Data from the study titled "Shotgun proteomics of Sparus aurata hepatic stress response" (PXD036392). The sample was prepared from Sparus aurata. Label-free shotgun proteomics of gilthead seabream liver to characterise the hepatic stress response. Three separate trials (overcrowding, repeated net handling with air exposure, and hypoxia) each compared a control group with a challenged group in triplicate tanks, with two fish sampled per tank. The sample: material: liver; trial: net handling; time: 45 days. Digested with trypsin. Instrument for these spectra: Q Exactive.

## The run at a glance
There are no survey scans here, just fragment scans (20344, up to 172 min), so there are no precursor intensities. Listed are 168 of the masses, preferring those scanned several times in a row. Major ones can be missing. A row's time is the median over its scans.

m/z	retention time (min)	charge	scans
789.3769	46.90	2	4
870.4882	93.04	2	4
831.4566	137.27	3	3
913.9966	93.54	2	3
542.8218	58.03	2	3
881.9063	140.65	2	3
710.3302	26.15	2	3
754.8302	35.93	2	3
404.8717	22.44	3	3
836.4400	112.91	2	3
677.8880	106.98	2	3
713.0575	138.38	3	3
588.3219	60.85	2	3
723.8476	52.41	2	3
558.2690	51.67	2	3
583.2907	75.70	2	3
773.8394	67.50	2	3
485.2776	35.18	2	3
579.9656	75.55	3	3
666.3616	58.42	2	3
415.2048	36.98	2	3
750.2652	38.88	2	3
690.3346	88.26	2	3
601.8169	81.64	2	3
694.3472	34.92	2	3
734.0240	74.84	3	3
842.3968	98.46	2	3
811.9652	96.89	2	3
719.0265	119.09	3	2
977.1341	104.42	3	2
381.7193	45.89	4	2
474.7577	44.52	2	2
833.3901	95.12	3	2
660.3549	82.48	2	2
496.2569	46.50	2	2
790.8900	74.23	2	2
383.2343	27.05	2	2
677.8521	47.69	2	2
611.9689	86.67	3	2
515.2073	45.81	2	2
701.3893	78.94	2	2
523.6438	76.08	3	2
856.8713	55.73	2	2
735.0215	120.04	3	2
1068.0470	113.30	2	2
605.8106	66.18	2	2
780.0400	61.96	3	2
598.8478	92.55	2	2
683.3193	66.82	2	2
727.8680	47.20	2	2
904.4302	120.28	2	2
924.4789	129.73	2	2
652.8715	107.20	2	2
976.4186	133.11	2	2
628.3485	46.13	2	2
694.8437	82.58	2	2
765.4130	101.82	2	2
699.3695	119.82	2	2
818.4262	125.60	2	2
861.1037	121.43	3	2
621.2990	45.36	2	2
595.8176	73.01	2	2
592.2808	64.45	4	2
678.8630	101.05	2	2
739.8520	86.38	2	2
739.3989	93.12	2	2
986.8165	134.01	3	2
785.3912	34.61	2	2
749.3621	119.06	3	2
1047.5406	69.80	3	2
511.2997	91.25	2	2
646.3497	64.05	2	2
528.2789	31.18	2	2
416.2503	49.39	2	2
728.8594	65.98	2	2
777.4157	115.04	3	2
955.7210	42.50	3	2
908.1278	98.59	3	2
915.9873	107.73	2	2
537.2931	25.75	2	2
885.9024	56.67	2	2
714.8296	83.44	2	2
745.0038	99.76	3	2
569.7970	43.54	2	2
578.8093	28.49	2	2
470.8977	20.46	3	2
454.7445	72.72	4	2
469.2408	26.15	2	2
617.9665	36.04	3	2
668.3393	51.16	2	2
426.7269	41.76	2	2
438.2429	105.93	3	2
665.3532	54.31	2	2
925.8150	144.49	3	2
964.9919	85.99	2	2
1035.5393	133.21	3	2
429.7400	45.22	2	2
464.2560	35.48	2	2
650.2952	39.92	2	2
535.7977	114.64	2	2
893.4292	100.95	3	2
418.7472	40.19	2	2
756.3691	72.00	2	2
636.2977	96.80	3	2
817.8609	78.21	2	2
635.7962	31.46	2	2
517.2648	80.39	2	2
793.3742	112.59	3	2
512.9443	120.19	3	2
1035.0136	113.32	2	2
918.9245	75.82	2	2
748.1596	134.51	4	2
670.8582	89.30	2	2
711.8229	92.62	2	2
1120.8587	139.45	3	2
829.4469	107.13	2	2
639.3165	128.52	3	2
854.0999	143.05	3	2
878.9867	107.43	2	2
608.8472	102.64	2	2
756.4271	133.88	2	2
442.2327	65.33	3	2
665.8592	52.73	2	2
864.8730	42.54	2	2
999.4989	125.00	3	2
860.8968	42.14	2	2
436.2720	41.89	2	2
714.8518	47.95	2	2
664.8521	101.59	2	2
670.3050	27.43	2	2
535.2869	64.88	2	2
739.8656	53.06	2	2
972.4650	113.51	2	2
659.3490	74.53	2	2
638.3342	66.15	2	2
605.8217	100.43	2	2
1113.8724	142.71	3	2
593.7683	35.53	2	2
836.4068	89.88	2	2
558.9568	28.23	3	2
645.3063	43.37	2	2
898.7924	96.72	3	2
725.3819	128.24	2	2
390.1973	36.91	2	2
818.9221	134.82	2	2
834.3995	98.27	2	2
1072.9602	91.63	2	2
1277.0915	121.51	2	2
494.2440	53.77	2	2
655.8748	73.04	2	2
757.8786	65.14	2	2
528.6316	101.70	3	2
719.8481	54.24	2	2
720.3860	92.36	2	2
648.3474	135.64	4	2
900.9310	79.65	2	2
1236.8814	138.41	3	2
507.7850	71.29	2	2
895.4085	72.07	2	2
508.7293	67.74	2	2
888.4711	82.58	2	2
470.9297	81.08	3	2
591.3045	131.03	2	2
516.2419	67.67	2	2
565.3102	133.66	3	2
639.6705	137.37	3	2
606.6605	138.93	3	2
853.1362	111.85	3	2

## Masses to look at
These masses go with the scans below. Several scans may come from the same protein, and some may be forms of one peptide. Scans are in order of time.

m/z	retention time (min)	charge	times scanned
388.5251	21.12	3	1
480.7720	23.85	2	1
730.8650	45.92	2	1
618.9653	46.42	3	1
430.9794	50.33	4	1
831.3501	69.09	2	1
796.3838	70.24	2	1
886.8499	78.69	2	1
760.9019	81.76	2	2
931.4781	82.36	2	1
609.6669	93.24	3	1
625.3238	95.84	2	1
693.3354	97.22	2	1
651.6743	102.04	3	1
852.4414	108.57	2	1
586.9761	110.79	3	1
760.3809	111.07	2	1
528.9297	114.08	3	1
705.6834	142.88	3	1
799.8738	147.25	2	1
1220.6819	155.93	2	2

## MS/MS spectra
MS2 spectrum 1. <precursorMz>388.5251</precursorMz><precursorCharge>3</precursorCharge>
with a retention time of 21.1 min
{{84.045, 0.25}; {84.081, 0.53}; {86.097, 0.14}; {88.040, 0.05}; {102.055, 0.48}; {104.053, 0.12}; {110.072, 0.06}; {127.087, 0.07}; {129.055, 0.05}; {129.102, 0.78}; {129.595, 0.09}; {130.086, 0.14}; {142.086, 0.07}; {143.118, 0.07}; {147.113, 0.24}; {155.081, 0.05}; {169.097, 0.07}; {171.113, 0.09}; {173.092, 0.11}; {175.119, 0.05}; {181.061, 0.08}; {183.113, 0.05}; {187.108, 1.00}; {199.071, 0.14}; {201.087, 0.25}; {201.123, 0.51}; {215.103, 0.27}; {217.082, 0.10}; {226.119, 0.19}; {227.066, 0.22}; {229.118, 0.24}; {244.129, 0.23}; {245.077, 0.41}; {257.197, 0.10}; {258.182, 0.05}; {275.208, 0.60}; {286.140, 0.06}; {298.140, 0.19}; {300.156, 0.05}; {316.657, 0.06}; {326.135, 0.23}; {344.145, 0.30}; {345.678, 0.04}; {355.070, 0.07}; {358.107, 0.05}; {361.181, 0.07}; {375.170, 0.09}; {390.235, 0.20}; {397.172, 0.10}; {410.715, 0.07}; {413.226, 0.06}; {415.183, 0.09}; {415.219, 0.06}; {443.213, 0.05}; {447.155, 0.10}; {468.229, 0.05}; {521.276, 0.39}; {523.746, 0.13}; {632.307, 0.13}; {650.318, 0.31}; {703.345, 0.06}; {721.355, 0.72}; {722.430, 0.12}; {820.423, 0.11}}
Best match: VEDVAEMDKK
Conf.: very strong
Close rivals: none
Fragment ions: Imm-E-H2O at 84.045, Imm-K-NH3 at 84.081, Imm-D at 88.040, Imm-E at 102.055, Imm-M at 104.053, y1-H2O at 129.102, y2-NH3++ at 129.595, y1-NH3 at 130.086, int(VA-CO) at 143.118, y1 at 147.113, int(VA) at 171.113, int(AE-CO) at 173.092, y3-NH3++ at 187.108, int(AE) at 201.087, a2 at 201.123, int(DV) at 215.103, int(ED-CO) at 217.082, int(ED-H2O) at 227.066, b2 at 229.118, int(DK) at 244.129, int(ED) at 245.077, y2-H2O at 257.197, y2-NH3 at 258.182, y2 at 275.208, int(DVA) at 286.140, int(VAE) at 300.156, y5-H2O++ at 316.657, b3-H2O at 326.135, b3 at 344.145, y6++ at 361.181, int(MDK) at 375.170, y3 at 390.235, y7++ at 410.715, int(EDVA) at 415.183, a4 at 415.219, b4 at 443.213, int(AEMD) at 447.155, y8++ at 468.229, y4 at 521.276, y9-H2O++ at 523.746, y5-H2O at 632.307, y5 at 650.318, y6-H2O at 703.345, y6 at 721.355, y7 at 820.423

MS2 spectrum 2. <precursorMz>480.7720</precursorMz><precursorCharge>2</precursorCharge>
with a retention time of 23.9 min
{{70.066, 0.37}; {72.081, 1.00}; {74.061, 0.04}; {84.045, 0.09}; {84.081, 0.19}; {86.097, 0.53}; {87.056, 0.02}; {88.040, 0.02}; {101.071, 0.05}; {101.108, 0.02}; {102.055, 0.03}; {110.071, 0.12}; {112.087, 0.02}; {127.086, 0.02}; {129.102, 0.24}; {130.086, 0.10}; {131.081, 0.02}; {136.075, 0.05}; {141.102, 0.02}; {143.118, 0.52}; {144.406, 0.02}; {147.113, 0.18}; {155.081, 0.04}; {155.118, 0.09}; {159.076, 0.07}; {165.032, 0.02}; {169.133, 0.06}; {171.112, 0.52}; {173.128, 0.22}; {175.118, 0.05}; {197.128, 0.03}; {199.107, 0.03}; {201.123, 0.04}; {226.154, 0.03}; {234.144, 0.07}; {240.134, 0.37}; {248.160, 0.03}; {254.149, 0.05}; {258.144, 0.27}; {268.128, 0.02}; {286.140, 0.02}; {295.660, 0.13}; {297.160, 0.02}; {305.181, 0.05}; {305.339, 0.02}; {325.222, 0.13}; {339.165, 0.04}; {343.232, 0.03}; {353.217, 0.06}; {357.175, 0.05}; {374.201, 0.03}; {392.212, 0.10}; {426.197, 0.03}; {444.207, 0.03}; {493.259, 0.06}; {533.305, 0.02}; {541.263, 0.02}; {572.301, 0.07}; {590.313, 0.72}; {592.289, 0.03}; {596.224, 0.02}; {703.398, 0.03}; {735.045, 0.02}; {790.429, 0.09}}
Best match: VASIPTSASK
Conf.: very strong
Close rivals: none
Fragment ions: Imm-P at 70.066, Imm-V at 72.081, Imm-T at 74.061, Imm-K-NH3 at 84.081, Imm-L/I at 86.097, Imm-K at 101.108, y1-H2O at 129.102, y1-NH3 at 130.086, int(AS-CO) at 131.081, a2 at 143.118, y1 at 147.113, int(AS) at 159.076, b2 at 171.112, int(SI-CO) at 173.128, int(PT) at 199.107, int(SI) at 201.123, y2 at 234.144, b3-H2O at 240.134, b3 at 258.144, int(PTS-H2O) at 268.128, int(PTS) at 286.140, y6++ at 295.660, y3 at 305.181, b4-H2O at 353.217, int(PTSA) at 357.175, y4-H2O at 374.201, y4 at 392.212, int(PTSAS) at 444.207, y5 at 493.259, y6-H2O at 572.301, y6 at 590.313, y7 at 703.398, y8 at 790.429

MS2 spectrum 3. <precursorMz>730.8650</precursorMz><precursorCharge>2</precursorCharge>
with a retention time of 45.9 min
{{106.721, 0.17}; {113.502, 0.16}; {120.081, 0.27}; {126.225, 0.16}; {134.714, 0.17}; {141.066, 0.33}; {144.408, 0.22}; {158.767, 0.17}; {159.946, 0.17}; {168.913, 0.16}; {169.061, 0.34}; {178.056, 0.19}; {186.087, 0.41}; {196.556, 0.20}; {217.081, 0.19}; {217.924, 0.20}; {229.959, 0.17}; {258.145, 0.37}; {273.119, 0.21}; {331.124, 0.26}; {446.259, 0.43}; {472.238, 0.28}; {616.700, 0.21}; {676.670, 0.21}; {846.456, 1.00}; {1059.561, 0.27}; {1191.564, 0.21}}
Best match: ANSENVDSVVAVEK
Conf.: strong
Close rivals: none
Fragment ions: b2-NH3 at 169.061, b2 at 186.087, int(SE) at 217.081, y2-H2O at 258.145, b3 at 273.119, int(NSE) at 331.124, y4 at 446.259, y8 at 846.456, y10 at 1059.561

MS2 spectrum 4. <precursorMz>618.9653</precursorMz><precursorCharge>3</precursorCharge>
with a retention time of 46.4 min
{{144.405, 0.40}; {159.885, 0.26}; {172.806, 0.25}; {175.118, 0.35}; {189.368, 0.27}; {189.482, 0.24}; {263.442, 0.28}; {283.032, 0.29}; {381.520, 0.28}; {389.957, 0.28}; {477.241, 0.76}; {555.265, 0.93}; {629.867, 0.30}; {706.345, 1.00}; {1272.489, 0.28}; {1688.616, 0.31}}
Best match: FTQSLEDQTVTQGSSAR
Conf.: weak
Close rivals: none
Fragment ions: y1 at 175.118, y5 at 477.241, b6 at 706.345

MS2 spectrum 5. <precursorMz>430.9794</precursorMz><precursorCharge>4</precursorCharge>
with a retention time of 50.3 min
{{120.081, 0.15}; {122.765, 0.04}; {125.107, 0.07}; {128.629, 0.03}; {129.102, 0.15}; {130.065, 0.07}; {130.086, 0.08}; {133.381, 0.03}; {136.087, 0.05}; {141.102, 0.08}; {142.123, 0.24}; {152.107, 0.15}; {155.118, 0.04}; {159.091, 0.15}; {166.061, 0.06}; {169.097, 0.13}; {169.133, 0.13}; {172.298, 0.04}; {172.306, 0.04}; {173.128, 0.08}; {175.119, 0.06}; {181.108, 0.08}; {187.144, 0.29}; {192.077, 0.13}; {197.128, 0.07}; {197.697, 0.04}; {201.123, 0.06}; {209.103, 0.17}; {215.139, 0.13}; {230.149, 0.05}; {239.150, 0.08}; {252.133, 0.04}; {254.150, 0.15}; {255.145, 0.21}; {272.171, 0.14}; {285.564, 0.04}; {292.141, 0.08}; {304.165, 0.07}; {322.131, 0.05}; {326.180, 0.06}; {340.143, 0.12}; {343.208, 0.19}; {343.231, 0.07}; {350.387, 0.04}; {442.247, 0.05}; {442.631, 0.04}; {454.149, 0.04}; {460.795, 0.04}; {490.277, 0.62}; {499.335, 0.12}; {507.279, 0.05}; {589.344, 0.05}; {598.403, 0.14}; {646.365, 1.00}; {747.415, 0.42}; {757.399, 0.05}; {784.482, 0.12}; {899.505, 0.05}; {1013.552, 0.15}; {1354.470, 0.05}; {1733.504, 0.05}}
Best match: MAHPATVNDWVRPVK
Conf.: very strong
Close rivals: none
Fragment ions: y1-H2O at 129.102, y1-NH3 at 130.086, Imm-W at 159.091, b3-H2O at 322.131, b3 at 340.143, y3 at 343.231, y4 at 499.335, y8++ at 507.279, y5 at 598.403, y6 at 784.482, y7 at 899.505, y8 at 1013.552

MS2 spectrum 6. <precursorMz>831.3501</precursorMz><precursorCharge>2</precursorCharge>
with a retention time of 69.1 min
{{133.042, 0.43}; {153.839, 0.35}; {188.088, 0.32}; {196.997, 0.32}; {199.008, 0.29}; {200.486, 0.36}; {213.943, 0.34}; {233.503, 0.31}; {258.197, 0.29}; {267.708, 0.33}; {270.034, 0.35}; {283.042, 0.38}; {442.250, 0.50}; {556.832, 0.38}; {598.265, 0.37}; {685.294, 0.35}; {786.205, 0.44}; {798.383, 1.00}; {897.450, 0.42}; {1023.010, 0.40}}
Best match: C(+57.02)EDSC(+57.02)LVLSYQC(+57.02)K
Conf.: strong
Close rivals: none
Fragment ions: a1 at 133.042, y4 at 598.265, y5 at 685.294, y6 at 798.383, y7 at 897.450

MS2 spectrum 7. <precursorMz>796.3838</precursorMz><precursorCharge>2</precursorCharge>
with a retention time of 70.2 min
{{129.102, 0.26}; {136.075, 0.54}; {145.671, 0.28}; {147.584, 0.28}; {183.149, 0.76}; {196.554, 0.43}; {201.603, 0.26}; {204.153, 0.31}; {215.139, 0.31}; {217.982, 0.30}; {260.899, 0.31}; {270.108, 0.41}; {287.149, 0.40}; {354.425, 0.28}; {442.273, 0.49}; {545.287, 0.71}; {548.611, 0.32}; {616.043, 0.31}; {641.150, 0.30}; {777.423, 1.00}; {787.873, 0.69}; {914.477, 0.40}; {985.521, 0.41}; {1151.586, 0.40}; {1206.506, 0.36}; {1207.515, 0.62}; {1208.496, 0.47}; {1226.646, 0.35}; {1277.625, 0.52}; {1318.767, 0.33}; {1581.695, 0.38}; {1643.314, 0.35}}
Best match: QWYEAHYATPLGR
Conf.: strong
Close rivals: none
Fragment ions: Imm-Y at 136.075, a2 at 287.149, y4 at 442.273, y7 at 777.423, precursor-NH3++ at 787.873, y8 at 914.477, y9 at 985.521, y11 at 1277.625

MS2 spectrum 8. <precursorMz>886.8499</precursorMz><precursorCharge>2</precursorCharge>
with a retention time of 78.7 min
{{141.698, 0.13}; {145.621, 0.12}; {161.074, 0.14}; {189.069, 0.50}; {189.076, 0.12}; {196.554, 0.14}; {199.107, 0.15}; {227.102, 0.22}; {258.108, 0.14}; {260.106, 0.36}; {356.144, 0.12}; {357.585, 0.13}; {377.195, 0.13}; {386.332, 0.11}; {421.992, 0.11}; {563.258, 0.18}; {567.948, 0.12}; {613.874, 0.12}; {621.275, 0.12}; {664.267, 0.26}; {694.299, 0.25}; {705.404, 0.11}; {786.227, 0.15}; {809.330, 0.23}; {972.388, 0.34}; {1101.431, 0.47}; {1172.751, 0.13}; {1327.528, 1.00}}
Best match: GMAADPEEYDMGEMAR
Conf.: very strong
Close rivals: none
Fragment ions: a2 at 161.074, b2 at 189.069, int(PE-CO) at 199.107, int(PE) at 227.102, int(AAD) at 258.108, b3 at 260.106, int(PEE) at 356.144, y3 at 377.195, y5 at 563.258, y11++ at 664.267, y6 at 694.299, y7 at 809.330, y8 at 972.388, y9 at 1101.431, y11 at 1327.528

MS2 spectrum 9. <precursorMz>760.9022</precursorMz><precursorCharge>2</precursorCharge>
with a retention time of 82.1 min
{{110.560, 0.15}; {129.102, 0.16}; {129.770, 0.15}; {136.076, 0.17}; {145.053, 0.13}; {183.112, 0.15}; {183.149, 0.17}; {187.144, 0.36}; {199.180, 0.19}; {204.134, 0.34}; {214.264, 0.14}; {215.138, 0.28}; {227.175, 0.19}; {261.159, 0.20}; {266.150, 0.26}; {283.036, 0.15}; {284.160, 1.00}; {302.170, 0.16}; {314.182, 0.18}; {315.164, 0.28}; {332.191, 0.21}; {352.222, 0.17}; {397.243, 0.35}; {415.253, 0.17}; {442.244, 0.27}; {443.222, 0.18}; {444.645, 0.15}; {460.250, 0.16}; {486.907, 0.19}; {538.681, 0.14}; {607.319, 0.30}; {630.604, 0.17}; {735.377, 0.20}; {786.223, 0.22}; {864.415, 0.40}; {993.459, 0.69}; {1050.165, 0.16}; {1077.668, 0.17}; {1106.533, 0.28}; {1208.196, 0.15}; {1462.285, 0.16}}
Best match: ISTLLEEQFQQGK
Conf.: very strong
Close rivals: none
Fragment ions: y1-H2O at 129.102, b2-H2O at 183.112, int(TL-CO) at 187.144, int(LL-CO) at 199.180, y2 at 204.134, int(TL) at 215.138, int(LL) at 227.175, b3-H2O at 284.160, b3 at 302.170, y3-H2O at 314.182, y3-NH3 at 315.164, y3 at 332.191, b4-H2O at 397.243, b4 at 415.253, y4-NH3 at 443.222, y4 at 460.250, y5 at 607.319, y6 at 735.377, y7 at 864.415, y8 at 993.459

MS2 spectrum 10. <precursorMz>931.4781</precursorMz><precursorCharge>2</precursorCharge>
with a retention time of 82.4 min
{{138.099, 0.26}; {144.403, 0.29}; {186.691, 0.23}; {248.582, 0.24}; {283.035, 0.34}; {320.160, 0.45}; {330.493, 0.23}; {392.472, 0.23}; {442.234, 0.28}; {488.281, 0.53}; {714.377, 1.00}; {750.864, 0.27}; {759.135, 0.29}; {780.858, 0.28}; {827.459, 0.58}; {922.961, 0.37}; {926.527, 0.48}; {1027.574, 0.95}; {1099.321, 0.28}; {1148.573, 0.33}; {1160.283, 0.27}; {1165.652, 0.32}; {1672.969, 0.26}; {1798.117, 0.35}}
Best match: TFAYTNHTVLPEALER
Conf.: strong
Close rivals: none
Fragment ions: b3 at 320.160, y4 at 488.281, y6 at 714.377, y7 at 827.459, precursor-NH3++ at 922.961, y8 at 926.527, y9 at 1027.574, b10 at 1148.573

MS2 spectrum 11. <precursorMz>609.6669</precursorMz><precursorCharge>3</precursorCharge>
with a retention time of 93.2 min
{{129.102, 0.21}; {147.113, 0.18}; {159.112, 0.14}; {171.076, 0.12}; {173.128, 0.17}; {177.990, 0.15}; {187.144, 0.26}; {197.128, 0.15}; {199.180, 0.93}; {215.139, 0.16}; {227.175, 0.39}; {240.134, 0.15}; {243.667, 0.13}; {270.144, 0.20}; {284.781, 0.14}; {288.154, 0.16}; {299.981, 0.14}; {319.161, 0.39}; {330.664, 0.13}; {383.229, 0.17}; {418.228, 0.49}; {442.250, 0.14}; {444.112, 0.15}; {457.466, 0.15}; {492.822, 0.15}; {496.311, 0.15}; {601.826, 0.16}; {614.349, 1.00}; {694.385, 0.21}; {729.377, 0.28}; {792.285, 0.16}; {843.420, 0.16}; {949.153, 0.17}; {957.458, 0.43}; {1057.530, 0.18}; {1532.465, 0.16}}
Best match: LITSVASVVNNDPVVGDK
Conf.: strong
Close rivals: none
Fragment ions: y1-H2O at 129.102, y1 at 147.113, int(IT-CO) at 187.144, int(PV) at 197.128, a2 at 199.180, int(IT) at 215.139, b2 at 227.175, int(TSV-H2O) at 270.144, int(TSV) at 288.154, y3 at 319.161, y4 at 418.228, b5-H2O at 496.311, y6 at 614.349, y7 at 729.377, y8 at 843.420, y9 at 957.458

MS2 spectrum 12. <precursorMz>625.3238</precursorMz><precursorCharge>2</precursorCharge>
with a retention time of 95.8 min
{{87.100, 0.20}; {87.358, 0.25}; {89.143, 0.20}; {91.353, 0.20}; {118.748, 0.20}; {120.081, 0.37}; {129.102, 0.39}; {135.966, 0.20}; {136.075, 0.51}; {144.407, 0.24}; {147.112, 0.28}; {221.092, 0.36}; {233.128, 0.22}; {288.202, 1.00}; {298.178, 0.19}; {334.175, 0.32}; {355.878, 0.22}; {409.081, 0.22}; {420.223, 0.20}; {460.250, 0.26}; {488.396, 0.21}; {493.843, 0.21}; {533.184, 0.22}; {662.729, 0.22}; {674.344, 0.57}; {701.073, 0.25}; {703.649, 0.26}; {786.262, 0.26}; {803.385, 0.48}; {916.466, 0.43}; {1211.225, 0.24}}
Best match: YGILEVDGDLR
Conf.: very strong
Close rivals: none
Fragment ions: Imm-Y at 136.075, b2 at 221.092, y2 at 288.202, b3 at 334.175, y4 at 460.250, y6 at 674.344, y7 at 803.385, y8 at 916.466

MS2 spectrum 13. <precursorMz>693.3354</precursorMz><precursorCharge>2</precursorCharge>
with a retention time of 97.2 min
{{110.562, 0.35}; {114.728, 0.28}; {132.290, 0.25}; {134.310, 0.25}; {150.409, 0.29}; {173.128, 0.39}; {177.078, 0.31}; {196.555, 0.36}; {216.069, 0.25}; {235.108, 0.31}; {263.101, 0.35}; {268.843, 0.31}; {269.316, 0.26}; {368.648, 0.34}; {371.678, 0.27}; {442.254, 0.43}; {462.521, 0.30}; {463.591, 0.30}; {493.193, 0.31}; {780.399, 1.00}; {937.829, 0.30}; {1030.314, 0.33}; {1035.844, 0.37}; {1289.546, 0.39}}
Best match: DFETIYSLQNR
Conf.: weak
Close rivals: none
Fragment ions: a2 at 235.108, b2 at 263.101, b4 at 493.193, y6 at 780.399

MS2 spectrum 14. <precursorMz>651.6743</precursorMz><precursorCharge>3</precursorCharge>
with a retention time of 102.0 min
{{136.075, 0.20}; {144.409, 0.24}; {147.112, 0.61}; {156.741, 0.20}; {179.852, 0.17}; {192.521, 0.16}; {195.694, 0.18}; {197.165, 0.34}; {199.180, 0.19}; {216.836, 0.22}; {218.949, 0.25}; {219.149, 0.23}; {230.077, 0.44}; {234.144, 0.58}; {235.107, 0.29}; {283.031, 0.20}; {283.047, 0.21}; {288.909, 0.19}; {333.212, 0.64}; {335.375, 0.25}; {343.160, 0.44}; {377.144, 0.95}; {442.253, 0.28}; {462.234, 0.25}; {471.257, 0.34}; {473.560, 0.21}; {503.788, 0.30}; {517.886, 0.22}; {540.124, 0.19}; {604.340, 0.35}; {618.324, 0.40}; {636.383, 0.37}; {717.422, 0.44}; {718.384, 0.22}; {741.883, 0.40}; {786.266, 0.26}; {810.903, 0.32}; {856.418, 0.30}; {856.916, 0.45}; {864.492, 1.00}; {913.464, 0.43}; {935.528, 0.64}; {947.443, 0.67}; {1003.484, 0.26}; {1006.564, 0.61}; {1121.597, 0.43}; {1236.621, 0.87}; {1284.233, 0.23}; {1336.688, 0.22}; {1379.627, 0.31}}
Best match: KLNDFVDDAAFIRDVSK
Conf.: very strong
Close rivals: none
Fragment ions: y1 at 147.112, int(ND) at 230.077, y2 at 234.144, y3 at 333.212, int(LND) at 343.160, int(NDF) at 377.144, b4 at 471.257, y9++ at 503.788, y5 at 604.340, b5 at 618.324, y6 at 717.422, y13++ at 741.883, b14++ at 810.903, y15++ at 856.418, y15++ 13C at 856.916, y7 at 864.492, y8 at 935.528, b8 at 947.443, y9 at 1006.564, y10 at 1121.597, y11 at 1236.621

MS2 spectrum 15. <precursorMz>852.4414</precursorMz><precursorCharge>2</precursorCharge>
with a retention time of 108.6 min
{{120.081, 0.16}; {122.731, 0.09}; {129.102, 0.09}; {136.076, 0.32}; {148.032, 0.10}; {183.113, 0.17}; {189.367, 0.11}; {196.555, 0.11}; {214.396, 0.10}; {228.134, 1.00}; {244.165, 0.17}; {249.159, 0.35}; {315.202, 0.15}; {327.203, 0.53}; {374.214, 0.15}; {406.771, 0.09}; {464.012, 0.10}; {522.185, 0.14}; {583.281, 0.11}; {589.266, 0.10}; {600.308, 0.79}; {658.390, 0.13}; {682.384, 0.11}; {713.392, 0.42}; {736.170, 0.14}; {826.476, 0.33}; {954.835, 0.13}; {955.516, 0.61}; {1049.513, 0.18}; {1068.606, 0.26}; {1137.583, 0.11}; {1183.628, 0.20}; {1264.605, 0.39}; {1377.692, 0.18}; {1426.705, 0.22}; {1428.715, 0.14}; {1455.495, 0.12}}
Best match: LNVISQDEFETLAPK
Conf.: strong
Close rivals: none
Fragment ions: Imm-F at 120.081, y1-H2O at 129.102, b2 at 228.134, y2 at 244.165, y3 at 315.202, b3 at 327.203, y9 at 1049.513, y11 at 1264.605, y12 at 1377.692

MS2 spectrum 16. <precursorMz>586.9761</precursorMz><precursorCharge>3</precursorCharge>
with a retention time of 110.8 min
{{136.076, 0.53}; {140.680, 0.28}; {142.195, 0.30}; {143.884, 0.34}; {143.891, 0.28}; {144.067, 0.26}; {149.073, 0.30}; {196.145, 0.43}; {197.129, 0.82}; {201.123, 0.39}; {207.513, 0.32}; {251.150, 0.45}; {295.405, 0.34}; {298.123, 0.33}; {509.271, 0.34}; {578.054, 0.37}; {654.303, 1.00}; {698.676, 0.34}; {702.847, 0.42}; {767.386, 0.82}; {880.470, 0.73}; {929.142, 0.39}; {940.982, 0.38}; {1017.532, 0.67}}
Best match: QLLNC(+57.02)LHIIAMYNR
Conf.: strong
Close rivals: none
Fragment ions: Imm-Y at 136.076, int(LH) at 251.150, y8++ at 509.271, y5 at 654.303, y11++ at 702.847, y6 at 767.386, y7 at 880.470, y8 at 1017.532

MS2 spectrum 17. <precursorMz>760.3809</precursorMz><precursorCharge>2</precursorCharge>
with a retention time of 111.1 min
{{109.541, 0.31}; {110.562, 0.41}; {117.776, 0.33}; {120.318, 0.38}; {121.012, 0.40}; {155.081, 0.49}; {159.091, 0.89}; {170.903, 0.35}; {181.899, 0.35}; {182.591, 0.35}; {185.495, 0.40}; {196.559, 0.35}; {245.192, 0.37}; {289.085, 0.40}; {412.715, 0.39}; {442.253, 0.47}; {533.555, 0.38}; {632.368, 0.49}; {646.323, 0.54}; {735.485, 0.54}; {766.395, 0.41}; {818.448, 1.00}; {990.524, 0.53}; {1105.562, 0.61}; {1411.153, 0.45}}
Best match: LDWDTAWDLTKR
Conf.: strong
Close rivals: none
Fragment ions: Imm-W at 159.091, y5 at 632.368, y10++ at 646.323, y6 at 818.448, y8 at 990.524, y9 at 1105.562

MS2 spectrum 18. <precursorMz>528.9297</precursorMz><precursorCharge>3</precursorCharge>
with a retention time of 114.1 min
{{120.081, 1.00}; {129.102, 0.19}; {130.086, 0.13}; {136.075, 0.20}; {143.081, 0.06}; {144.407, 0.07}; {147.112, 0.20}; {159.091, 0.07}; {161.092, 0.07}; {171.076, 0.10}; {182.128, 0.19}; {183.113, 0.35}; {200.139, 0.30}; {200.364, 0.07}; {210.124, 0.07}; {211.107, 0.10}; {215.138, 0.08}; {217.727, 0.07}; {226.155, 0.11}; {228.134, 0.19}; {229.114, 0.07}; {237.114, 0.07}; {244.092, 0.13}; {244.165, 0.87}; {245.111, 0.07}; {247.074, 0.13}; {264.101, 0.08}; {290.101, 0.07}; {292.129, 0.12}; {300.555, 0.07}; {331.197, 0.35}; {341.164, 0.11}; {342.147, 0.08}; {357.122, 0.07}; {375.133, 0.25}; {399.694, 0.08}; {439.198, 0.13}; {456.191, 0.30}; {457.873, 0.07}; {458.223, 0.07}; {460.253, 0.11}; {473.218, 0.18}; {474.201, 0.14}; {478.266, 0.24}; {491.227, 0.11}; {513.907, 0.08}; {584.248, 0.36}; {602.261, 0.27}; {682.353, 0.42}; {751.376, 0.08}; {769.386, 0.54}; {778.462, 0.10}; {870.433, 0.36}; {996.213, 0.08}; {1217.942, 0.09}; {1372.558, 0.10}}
Best match: QVMDQITSGFFSPK
Conf.: very strong
Close rivals: none
Fragment ions: Imm-F at 120.081, y1-H2O at 129.102, y1-NH3 at 130.086, y1 at 147.112, a2 at 200.139, b2-H2O at 210.124, b2-NH3 at 211.107, int(IT) at 215.138, y2-H2O at 226.155, b2 at 228.134, int(DQ) at 244.092, y2 at 244.165, int(MD) at 247.074, int(SGF) at 292.129, y3 at 331.197, b3-H2O at 341.164, b3-NH3 at 342.147, int(MDQ) at 375.133, int(SGFF) at 439.198, b4-H2O at 456.191, int(DQIT) at 458.223, y4-H2O at 460.253, b4 at 474.201, y4 at 478.266, b5-H2O at 584.248, b5 at 602.261, y6 at 682.353, y7-H2O at 751.376, y7 at 769.386, y8 at 870.433

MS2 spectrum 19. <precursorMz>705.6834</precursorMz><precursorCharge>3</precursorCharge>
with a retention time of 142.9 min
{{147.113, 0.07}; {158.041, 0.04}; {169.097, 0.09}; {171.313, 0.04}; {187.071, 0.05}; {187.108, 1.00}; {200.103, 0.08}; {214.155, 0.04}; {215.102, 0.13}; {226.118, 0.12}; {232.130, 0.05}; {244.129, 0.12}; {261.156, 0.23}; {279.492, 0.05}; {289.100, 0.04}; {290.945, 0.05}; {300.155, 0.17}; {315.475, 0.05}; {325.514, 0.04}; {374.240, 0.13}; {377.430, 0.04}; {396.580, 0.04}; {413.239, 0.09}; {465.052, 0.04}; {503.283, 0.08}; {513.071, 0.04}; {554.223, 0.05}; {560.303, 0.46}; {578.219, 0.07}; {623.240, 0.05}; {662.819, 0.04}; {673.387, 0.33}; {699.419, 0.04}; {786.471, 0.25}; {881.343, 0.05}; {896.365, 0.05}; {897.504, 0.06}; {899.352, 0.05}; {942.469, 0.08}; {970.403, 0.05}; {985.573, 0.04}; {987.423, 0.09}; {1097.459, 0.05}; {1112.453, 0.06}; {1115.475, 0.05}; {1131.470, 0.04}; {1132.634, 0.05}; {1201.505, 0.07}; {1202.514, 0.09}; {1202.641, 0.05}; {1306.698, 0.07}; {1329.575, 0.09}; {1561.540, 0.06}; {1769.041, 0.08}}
Best match: DVQDDVHSSFAQLLGELNK
Conf.: very strong
Close rivals: none
Fragment ions: y1 at 147.113, int(GE) at 187.071, a2 at 187.108, int(AQ) at 200.103, b2 at 215.102, y2-NH3 at 244.129, y2 at 261.156, int(LGE) at 300.155, y3 at 374.240, int(LLGE) at 413.239, y4 at 503.283, y5 at 560.303, y6 at 673.387, y7 at 786.471, y8-NH3 at 897.504, y17-NH3++ at 942.469, y9 at 985.573, b10-H2O at 1112.453, y10 at 1132.634, b11 at 1201.505, b11 13C at 1202.514, y11-NH3 at 1202.641, y12 at 1306.698, b12 at 1329.575

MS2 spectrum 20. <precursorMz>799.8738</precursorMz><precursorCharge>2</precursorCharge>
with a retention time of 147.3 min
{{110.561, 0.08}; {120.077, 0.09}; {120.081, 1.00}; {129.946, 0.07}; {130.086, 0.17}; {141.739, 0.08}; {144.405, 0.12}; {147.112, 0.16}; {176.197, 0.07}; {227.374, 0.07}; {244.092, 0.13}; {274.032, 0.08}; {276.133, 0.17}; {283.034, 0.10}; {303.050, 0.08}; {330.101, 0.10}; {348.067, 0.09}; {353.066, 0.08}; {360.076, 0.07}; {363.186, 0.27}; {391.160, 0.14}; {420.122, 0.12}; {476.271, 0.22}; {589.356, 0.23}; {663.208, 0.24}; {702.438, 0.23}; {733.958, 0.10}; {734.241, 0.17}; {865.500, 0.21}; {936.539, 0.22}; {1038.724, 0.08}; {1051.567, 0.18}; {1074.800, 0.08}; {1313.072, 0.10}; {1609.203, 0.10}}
Best match: C(+39.99)EFQDAYLLLSEK
Conf.: moderate
Close rivals: none
Fragment ions: Imm-F at 120.081, y1-NH3 at 130.086, y1 at 147.112, int(QD) at 244.092, int(FQ) at 276.133, y3 at 363.186, int(FQD) at 391.160, b3 at 420.122, y4 at 476.271, y5 at 589.356, b5 at 663.208, y6 at 702.438, b6 at 734.241, y7 at 865.500, y8 at 936.539, y9 at 1051.567

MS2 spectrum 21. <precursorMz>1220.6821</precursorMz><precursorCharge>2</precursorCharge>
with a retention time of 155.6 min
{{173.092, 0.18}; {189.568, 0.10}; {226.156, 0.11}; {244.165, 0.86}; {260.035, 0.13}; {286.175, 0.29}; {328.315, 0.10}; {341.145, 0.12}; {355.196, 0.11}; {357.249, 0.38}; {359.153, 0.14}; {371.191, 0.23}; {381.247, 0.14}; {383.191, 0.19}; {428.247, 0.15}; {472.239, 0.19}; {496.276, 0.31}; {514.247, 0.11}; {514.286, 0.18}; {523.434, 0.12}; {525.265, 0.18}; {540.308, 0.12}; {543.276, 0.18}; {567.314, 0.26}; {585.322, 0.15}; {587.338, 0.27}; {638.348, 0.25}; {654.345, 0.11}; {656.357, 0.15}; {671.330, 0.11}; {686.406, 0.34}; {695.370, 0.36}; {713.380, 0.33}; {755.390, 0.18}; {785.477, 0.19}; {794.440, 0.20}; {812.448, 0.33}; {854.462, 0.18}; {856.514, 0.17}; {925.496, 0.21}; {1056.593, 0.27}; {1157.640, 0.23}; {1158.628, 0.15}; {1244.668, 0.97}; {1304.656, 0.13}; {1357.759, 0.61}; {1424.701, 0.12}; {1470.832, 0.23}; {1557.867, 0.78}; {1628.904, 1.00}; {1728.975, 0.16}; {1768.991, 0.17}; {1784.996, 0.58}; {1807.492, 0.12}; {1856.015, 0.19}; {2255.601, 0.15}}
Best match: TALLDAAGVASLLSTAEAVVTEIPK
Conf.: very strong
Close rivals: none
Fragment ions: b2 at 173.092, y2-H2O at 226.156, y2 at 244.165, b3 at 286.175, y3 at 357.249, int(LDAA) at 371.191, b4-H2O at 381.247, b5-H2O at 496.276, b5 at 514.286, b6-H2O at 567.314, b6 at 585.322, y5 at 587.338, b7-H2O at 638.348, b7 at 656.357, y6 at 686.406, b8-H2O at 695.370, b8 at 713.380, y7 at 785.477, b9-H2O at 794.440, b9 at 812.448, y8 at 856.514, y10 at 1056.593, y11 at 1157.640, y12 at 1244.668, y13 at 1357.759, y14 at 1470.832, y15 at 1557.867, y16 at 1628.904, y18 at 1784.996

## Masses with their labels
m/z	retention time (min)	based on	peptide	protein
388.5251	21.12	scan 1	VEDVAEMDKK	PYGL
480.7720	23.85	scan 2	VASIPTSASK	mylk5
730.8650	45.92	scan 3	ANSENVDSVVAVEK	gspt1l
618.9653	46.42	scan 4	FTQSLEDQTVTQGSSAR (uncertain)	mylk5, if the peptide is right
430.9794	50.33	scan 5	MAHPATVNDWVRPVK	trypsin (A0A671WIX1)
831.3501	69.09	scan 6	C(+57.02)EDSC(+57.02)LVLSYQC(+57.02)K	Zgc:136439 (A0A671V241)
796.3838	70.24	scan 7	QWYEAHYATPLGR	RPS8
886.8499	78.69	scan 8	GMAADPEEYDMGEMAR	POR
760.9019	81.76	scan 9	ISTLLEEQFQQGK	RPS8
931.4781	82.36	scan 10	TFAYTNHTVLPEALER	PYGL
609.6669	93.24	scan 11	LITSVASVVNNDPVVGDK	PYGL
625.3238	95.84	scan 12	YGILEVDGDLR	Zgc:136439 (A0A671V241)
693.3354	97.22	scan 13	DFETIYSLQNR (only a guess)	mylk5, if the peptide is right
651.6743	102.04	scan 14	KLNDFVDDAAFIRDVSK	PYGL
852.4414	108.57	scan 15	LNVISQDEFETLAPK	larp1b
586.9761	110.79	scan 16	QLLNC(+57.02)LHIIAMYNR	PYGL
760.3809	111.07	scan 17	LDWDTAWDLTKR	PYGL
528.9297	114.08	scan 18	QVMDQITSGFFSPK	PYGL
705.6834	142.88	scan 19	DVQDDVHSSFAQLLGELNK	Leukocyte elastase inhibitor (A0A671Z3L5)
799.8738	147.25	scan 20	C(+39.99)EFQDAYLLLSEK (uncertain)	HSPD1, if the peptide is right
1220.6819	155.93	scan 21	TALLDAAGVASLLSTAEAVVTEIPK	HSPD1

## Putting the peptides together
- Scans 1, 10, 11, 14, 16, 17 and 18: 7 peptides of Alpha-1,4 glucan phosphorylase (PYGL, A0A671WEA0). These scans cover residues 358-385, 519-535, 575-588, 621-638, 714-723 and 739-752 of its 853 residues.
- Scans 6 and 12: 2 peptides of Zgc:136439 (zgc:136439, A0A671V241). These scans cover residues 145-157 and 164-174 of its 274 residues.
- Scans 7 and 9: 2 peptides of 40S ribosomal protein S8 (RPS8, A0A671WHK1). These scans cover residues 141-153 and 188-200 of its 238 residues.